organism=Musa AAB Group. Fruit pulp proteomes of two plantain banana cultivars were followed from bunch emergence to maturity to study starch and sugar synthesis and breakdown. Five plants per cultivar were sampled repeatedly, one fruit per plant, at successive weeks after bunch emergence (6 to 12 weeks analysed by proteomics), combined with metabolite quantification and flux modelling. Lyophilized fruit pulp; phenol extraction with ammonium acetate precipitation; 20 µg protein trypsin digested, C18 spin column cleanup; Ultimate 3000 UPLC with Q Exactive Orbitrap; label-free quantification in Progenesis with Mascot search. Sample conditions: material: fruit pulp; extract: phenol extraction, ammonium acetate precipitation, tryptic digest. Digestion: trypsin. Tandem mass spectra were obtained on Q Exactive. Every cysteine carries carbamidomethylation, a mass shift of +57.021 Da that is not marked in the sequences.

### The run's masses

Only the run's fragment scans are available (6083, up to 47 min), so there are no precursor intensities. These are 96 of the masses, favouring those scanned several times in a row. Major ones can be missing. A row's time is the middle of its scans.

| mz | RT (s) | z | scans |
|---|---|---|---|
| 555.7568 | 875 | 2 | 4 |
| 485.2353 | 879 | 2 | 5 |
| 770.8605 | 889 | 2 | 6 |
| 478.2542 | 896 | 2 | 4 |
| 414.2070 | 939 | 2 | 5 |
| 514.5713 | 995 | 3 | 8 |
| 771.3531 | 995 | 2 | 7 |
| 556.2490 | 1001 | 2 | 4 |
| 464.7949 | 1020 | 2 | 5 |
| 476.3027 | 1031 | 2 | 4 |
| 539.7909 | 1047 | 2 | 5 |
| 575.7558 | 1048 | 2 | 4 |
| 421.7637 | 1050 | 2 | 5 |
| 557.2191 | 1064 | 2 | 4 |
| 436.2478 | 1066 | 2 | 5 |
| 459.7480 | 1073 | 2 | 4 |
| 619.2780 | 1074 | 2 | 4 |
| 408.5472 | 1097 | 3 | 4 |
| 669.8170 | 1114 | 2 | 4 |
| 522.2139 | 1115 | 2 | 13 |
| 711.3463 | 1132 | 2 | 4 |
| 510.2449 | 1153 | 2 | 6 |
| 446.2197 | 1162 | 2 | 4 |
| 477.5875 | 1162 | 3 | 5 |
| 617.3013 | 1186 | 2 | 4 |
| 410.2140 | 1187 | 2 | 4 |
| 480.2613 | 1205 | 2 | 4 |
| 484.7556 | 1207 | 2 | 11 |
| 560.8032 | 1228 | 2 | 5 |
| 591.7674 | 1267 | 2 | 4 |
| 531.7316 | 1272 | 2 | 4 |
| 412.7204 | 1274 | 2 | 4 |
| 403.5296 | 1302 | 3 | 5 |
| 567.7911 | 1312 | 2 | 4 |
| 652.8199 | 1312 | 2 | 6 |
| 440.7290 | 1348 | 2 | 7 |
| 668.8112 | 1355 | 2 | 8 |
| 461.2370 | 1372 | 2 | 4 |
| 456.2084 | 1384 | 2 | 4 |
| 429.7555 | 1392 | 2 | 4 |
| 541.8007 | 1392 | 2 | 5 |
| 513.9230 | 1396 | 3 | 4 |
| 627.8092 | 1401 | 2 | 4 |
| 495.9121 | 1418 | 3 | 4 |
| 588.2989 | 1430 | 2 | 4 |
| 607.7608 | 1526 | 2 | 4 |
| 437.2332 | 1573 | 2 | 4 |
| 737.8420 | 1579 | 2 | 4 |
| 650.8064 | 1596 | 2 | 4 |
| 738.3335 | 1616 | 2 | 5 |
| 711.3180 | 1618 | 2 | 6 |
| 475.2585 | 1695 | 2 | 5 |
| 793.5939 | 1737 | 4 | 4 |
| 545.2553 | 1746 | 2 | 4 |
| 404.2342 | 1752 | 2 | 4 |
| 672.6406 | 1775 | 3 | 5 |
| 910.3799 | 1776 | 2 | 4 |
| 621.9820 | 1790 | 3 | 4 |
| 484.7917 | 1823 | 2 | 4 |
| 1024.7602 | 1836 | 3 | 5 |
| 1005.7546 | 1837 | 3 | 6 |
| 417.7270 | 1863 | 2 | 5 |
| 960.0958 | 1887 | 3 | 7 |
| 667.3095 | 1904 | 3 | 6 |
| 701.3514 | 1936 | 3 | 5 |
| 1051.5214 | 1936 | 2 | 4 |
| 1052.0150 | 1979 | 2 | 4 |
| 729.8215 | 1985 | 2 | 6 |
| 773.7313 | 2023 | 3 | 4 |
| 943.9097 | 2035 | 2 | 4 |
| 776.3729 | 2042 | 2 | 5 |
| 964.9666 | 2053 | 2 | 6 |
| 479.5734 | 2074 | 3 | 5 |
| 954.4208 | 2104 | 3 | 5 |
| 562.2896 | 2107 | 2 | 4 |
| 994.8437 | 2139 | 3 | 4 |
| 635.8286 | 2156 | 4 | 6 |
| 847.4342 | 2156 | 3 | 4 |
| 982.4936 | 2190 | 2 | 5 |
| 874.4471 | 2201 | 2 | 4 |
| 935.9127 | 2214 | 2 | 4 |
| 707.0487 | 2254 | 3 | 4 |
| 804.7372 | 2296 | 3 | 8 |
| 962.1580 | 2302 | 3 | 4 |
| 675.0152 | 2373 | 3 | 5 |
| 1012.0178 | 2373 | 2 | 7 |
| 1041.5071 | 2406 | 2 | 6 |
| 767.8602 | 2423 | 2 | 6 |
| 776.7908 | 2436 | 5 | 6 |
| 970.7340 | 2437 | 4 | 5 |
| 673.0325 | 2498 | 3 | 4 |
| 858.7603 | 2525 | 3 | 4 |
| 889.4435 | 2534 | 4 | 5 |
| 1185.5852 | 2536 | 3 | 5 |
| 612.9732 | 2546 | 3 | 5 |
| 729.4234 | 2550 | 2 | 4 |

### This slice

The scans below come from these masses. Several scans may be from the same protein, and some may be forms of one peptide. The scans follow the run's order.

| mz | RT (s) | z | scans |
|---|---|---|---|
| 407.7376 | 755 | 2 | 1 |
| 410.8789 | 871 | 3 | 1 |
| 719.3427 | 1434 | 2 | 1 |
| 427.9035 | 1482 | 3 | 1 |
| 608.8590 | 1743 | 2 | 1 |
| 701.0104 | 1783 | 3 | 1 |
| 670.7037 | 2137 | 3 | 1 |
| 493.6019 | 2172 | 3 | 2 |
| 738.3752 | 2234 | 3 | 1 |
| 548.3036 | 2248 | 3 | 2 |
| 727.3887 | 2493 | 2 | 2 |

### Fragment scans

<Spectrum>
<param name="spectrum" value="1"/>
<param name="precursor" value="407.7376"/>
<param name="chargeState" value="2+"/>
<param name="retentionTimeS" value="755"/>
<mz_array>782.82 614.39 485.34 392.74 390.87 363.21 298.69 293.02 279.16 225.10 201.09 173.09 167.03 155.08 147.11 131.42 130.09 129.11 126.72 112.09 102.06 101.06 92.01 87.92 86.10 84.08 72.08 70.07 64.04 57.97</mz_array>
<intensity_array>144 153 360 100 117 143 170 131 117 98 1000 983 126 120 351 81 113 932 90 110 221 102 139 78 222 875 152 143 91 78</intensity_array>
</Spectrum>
Leading candidate: AEEPLKK
How sure: 50%
Fragment annotation: {"70.07": "imm P", "86.10": "imm L/I", "102.06": "imm E", "130.09": "y1-NH3", "147.11": "y1", "173.09": "a2", "201.09": "b2", "298.69": "y5-H2O²⁺", "363.21": "y6-H2O²⁺", "485.34": "y4", "614.39": "y5"}

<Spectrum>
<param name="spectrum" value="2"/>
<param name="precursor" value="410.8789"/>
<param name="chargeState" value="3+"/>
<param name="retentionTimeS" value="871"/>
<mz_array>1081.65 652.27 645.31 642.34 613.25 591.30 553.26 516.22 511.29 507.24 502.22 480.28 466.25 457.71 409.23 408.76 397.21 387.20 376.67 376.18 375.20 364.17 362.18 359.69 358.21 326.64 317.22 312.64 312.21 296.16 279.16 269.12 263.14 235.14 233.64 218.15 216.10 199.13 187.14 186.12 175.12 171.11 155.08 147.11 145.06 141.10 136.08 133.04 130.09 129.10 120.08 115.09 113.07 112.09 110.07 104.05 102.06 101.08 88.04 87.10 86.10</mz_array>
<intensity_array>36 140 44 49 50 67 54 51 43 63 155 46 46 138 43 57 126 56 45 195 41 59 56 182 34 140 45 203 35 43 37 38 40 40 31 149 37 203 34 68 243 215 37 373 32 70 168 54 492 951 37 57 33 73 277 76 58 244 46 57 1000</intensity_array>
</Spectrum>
Leading candidate: DRENHVYVAK
How sure: 99%
Fragment annotation: {"88.04": "a1", "102.06": "imm E", "110.07": "imm H", "112.09": "imm R-NH3", "129.10": "y1-H2O", "130.09": "y1-NH3", "136.08": "imm Y", "147.11": "y1", "218.15": "y2", "317.22": "y3", "326.64": "b5²⁺", "376.18": "b6²⁺", "457.71": "b7²⁺", "480.28": "y4", "507.24": "b8²⁺", "652.27": "b5"}

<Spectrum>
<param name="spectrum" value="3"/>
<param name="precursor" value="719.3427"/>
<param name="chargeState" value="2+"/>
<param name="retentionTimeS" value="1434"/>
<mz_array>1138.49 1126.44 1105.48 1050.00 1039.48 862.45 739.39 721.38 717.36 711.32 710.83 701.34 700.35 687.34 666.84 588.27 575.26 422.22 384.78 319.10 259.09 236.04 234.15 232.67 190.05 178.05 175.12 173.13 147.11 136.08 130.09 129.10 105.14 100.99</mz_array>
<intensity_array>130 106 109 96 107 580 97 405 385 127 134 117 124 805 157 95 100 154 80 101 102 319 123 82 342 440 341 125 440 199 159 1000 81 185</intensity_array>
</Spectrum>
Leading candidate: no peptide assigned

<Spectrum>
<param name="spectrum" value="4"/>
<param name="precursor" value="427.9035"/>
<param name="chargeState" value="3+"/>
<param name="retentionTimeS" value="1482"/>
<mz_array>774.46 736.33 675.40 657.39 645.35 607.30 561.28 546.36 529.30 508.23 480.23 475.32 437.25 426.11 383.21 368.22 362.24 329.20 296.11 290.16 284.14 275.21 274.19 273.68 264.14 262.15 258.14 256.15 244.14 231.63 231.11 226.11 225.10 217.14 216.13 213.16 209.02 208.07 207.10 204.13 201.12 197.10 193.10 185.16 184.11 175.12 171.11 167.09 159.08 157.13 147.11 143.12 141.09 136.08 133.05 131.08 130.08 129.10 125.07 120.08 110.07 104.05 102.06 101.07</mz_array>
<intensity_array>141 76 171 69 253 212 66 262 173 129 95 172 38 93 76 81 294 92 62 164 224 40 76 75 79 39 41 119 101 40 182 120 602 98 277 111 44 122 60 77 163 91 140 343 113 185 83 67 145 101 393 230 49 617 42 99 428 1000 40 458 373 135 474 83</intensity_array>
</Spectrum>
Leading candidate: SHPWVEAISKK
How sure: 99%
Fragment annotation: {"102.06": "imm E", "110.07": "imm H", "129.10": "y1-H2O", "147.11": "y1", "197.10": "a2", "225.10": "b2", "273.68": "y5²⁺", "275.21": "y2", "329.20": "y6-H2O²⁺", "362.24": "y3", "383.21": "internal PWV", "475.32": "y4", "480.23": "a4", "508.23": "b4", "529.30": "y9²⁺", "546.36": "y5", "607.30": "b5", "657.39": "y6-H2O", "675.40": "y6", "736.33": "b6", "774.46": "y7"}

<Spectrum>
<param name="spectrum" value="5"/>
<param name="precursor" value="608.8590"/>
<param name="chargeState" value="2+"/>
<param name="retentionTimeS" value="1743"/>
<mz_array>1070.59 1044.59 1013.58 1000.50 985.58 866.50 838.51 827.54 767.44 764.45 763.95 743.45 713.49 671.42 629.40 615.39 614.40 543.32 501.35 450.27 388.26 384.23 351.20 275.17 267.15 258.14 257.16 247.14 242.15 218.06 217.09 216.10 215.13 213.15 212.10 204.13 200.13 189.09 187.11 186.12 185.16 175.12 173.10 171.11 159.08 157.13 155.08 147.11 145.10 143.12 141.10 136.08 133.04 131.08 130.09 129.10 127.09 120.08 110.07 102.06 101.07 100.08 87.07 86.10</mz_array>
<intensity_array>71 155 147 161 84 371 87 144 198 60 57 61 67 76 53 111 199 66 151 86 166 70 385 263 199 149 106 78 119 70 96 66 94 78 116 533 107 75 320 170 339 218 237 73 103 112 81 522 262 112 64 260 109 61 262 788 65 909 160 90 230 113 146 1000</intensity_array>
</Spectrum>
Leading candidate: SAERPLIVFGK
How sure: 90%
Fragment annotation: {"86.10": "imm L/I", "102.06": "imm E", "120.08": "imm F", "130.09": "y1-NH3", "131.08": "a2", "147.11": "y1", "186.12": "y2-H2O", "187.11": "y2-NH3", "204.13": "y2", "351.20": "y3", "384.23": "b7²⁺", "450.27": "y4", "767.44": "b7", "866.50": "b8", "985.58": "a9", "1013.58": "b9", "1070.59": "b10"}

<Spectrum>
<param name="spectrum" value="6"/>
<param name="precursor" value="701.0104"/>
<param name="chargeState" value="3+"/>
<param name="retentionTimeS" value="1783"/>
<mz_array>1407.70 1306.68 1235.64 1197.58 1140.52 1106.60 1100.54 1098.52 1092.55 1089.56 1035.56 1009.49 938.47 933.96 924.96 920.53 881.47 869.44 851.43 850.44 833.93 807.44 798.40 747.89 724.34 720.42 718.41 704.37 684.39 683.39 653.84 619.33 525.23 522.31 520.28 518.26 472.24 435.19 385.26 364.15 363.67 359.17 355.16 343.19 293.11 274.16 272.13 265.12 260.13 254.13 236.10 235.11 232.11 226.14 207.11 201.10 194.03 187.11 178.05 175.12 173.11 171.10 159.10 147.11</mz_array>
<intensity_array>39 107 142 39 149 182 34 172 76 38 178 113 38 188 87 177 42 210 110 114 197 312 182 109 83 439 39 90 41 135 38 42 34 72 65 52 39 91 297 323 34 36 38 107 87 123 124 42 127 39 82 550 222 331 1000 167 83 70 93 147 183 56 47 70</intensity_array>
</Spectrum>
Leading candidate: AYEAATSTAEADLSPTHPIR
How sure: 99%
Fragment annotation: {"175.12": "y1", "207.11": "a2", "235.11": "b2", "260.13": "internal ATS", "265.12": "internal YE-CO", "293.11": "internal YE", "364.15": "b3", "385.26": "y3", "435.19": "b4", "522.31": "y4", "653.84": "y12²⁺", "704.37": "y13²⁺", "720.42": "y6", "747.89": "y14²⁺", "798.40": "y15²⁺", "807.44": "y7", "833.93": "y16²⁺", "869.44": "y17²⁺", "920.53": "y8", "924.96": "y18-H2O²⁺", "933.96": "y18²⁺", "1035.56": "y9", "1089.56": "y10-NH3", "1106.60": "y10", "1235.64": "y11", "1306.68": "y12", "1407.70": "y13"}

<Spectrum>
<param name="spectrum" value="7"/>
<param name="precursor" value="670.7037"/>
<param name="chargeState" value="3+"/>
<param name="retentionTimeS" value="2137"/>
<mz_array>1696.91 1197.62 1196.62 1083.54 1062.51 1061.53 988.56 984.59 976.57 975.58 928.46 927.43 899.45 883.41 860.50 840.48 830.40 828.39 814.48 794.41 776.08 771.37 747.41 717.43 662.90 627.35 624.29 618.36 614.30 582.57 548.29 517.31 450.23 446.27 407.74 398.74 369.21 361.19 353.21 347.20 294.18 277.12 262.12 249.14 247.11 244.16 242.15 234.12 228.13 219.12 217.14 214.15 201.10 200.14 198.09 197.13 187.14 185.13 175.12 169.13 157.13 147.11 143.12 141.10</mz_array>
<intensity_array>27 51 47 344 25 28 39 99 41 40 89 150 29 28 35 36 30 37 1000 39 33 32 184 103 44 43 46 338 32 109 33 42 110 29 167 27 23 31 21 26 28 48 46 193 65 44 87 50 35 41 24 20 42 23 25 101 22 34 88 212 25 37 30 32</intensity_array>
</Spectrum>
Leading candidate: AGVQHMFGVVGIPVTAVATR
How sure: 99%
Fragment annotation: {"175.12": "y1", "197.13": "internal PV", "200.14": "a3", "228.13": "b3", "242.15": "internal AVA", "347.20": "y3", "369.21": "internal PVTA", "398.74": "y8-H2O²⁺", "407.74": "y8²⁺", "446.27": "y4", "517.31": "y5", "618.36": "y6", "624.29": "b6", "717.43": "y7", "747.41": "b15²⁺", "771.37": "b7", "814.48": "y8", "828.39": "b8", "899.45": "a9", "927.43": "b9", "984.59": "y10", "1083.54": "b11", "1196.62": "b12", "1197.62": "b12+i"}

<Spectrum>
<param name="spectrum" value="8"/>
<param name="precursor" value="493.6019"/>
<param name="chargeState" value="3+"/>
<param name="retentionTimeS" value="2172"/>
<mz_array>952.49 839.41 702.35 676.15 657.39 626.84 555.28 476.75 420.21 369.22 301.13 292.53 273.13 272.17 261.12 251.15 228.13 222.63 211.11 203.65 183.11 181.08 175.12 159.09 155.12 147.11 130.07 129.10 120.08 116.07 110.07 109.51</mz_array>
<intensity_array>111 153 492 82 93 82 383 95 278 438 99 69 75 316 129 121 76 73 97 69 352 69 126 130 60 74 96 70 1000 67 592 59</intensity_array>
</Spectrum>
Leading candidate: LNWLLHFGEPPR
How sure: 99%
Fragment annotation: {"110.07": "imm H", "120.08": "imm F", "159.09": "imm W", "175.12": "y1", "211.11": "b2-NH3", "228.13": "b2", "251.15": "internal LH", "272.17": "y2", "273.13": "internal NW-CO", "301.13": "internal NW", "369.22": "y3", "420.21": "y7²⁺", "476.75": "y8²⁺", "555.28": "y5", "702.35": "y6", "839.41": "y7", "952.49": "y8"}

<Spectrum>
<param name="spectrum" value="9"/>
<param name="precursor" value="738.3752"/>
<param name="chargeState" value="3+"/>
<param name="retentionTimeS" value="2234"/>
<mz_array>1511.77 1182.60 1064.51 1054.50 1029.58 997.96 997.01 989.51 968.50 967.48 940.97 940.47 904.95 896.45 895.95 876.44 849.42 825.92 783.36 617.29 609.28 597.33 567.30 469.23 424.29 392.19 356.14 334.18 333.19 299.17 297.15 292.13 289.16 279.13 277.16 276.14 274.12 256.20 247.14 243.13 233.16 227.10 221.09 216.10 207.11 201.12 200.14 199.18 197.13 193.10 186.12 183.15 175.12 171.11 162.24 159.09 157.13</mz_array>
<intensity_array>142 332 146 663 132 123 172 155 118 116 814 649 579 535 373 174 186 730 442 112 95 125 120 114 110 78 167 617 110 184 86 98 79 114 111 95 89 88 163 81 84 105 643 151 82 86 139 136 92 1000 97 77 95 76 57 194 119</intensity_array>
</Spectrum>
Leading candidate: GYLAGTPEELKSALSESFSAR
How sure: 99%
Fragment annotation: {"175.12": "y1", "193.10": "a2", "201.12": "internal LS", "221.09": "b2", "227.10": "internal PE", "243.13": "internal EL", "277.16": "internal YL", "333.19": "y3", "334.18": "b3", "356.14": "internal PEE", "469.23": "internal PEEL", "567.30": "y5", "597.33": "internal PEELK", "783.36": "y7", "825.92": "y15²⁺", "876.44": "y16²⁺", "895.95": "y17-H2O²⁺", "896.45": "y8", "904.95": "y17²⁺", "940.47": "y18²⁺", "940.97": "b18²⁺", "967.48": "y9", "997.01": "y19²⁺", "1054.50": "y10", "1182.60": "y11"}

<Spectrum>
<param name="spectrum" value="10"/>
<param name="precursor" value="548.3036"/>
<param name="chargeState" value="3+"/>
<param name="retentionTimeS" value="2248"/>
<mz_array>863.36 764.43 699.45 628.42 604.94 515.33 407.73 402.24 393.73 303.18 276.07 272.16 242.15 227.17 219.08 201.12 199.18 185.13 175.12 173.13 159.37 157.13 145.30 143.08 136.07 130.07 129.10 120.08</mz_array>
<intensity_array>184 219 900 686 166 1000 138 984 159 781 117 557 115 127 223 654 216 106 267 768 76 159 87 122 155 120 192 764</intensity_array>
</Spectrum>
Leading candidate: SLAIGQCDVALIVGAR
How sure: 99%
Fragment annotation: {"157.13": "internal LA-CO", "173.13": "a2", "175.12": "y1", "185.13": "internal LA", "199.18": "internal LI-CO", "201.12": "b2", "227.17": "internal LI", "272.16": "b3", "303.18": "y3", "402.24": "y4", "515.33": "y5", "628.42": "y6", "699.45": "y7"}

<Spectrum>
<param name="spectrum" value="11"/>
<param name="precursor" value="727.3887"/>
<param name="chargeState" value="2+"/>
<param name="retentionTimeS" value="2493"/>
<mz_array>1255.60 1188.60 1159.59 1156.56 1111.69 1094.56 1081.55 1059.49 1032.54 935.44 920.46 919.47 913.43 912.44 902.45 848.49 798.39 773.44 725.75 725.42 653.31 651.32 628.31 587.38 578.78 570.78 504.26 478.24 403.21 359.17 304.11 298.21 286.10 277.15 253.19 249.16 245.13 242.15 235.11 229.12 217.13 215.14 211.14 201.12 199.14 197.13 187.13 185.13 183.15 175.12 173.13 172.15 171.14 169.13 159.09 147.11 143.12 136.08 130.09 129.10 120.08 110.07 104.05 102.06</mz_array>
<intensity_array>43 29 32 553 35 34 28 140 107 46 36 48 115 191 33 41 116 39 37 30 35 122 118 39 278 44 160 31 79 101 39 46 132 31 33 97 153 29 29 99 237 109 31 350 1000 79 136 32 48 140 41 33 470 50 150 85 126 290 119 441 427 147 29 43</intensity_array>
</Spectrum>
Leading candidate: VVVPFNFFTPMR
How sure: 99%
Fragment annotation: {"104.05": "imm M", "120.08": "imm F", "169.13": "internal VP-CO", "175.12": "y1", "197.13": "internal VP", "199.14": "b2", "217.13": "internal PF-CO", "245.13": "internal PF", "298.21": "b3", "359.17": "internal PFN", "403.21": "y3", "504.26": "y4", "578.78": "y9²⁺", "628.31": "y10²⁺", "651.32": "y5", "653.31": "internal PFNFF", "798.39": "y6", "912.44": "y7", "1059.49": "y8", "1156.56": "y9"}

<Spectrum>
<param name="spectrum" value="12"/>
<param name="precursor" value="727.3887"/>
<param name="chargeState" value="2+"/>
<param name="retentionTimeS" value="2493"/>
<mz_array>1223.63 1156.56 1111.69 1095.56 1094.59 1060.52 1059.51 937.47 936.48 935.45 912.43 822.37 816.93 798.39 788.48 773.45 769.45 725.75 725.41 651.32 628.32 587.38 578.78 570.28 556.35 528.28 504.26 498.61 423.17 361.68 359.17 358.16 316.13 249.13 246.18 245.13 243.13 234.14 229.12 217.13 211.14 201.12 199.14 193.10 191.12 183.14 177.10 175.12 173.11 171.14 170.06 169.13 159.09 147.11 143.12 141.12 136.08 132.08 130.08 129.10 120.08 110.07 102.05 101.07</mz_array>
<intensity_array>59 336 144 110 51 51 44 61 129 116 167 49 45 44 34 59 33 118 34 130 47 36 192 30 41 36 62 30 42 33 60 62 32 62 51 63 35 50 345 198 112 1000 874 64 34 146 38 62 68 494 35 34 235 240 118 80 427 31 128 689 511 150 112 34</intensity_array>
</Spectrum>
The same precursor as scan 11 and at about the same time. The peaks in common include scan 11's y4, y5, y6, y7, y8, y9, y9²⁺ and y10²⁺.
Leading candidate: VVVPFNFFTPMR
How sure: 99%
Fragment annotation: {"120.08": "imm F", "175.12": "y1", "199.14": "b2", "504.26": "y4", "570.28": "y9-NH3²⁺", "578.78": "y9²⁺", "628.32": "y10²⁺", "651.32": "y5", "798.39": "y6", "912.43": "y7", "1059.51": "y8", "1060.52": "y8+i", "1156.56": "y9"}

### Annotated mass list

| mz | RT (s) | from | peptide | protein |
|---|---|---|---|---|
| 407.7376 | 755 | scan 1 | AEEPLKK (only a guess) | 2-hydroxyacyl-CoA lyase (A0A804HTZ1), if the peptide is right |
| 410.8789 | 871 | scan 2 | DRENHVYVAK | (wild Malaysian banana) hypothetical protein (A0A8D7FI21) |
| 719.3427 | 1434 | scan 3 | unknown | - |
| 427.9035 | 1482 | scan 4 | SHPWVEAISKK | 2-hydroxyacyl-CoA lyase (A0A804HTZ1) |
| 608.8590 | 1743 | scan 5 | SAERPLIVFGK | 2-hydroxyacyl-CoA lyase (A0A804HTZ1) |
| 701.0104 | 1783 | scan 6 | AYEAATSTAEADLSPTHPIR | (wild Malaysian banana) hypothetical protein (A0A8D7FI21) |
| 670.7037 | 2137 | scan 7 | AGVQHMFGVVGIPVTAVATR | 2-hydroxyacyl-CoA lyase (A0A804HTZ1) |
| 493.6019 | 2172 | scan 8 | LNWLLHFGEPPR | 2-hydroxyacyl-CoA lyase (A0A804HTZ1) |
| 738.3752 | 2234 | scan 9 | GYLAGTPEELKSALSESFSAR | a variant or close relative of 2-hydroxyacyl-CoA lyase (A0A804HTZ1) |
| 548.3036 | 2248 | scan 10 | SLAIGQCDVALIVGAR | 2-hydroxyacyl-CoA lyase (A0A804HTZ1) |
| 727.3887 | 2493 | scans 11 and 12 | VVVPFNFFTPMR | 2-hydroxyacyl-CoA lyase (A0A804HTZ1) |

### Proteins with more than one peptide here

- Scans 2 and 6: 2 peptides of (wild Malaysian banana) hypothetical protein (GSMUA_41120.1, A0A8D7FI21, Musa acuminata). These scans cover residues 6-15 and 154-173 of its 261 residues.
- Scans 4, 5, 7, 8, 9, 10, 11 and 12: 7 peptides of 2-hydroxyacyl-CoA lyase (GSMUA_297910.1, A0A804HTZ1, Musa acuminata) or of its close relatives. Scan 1 may belong here too.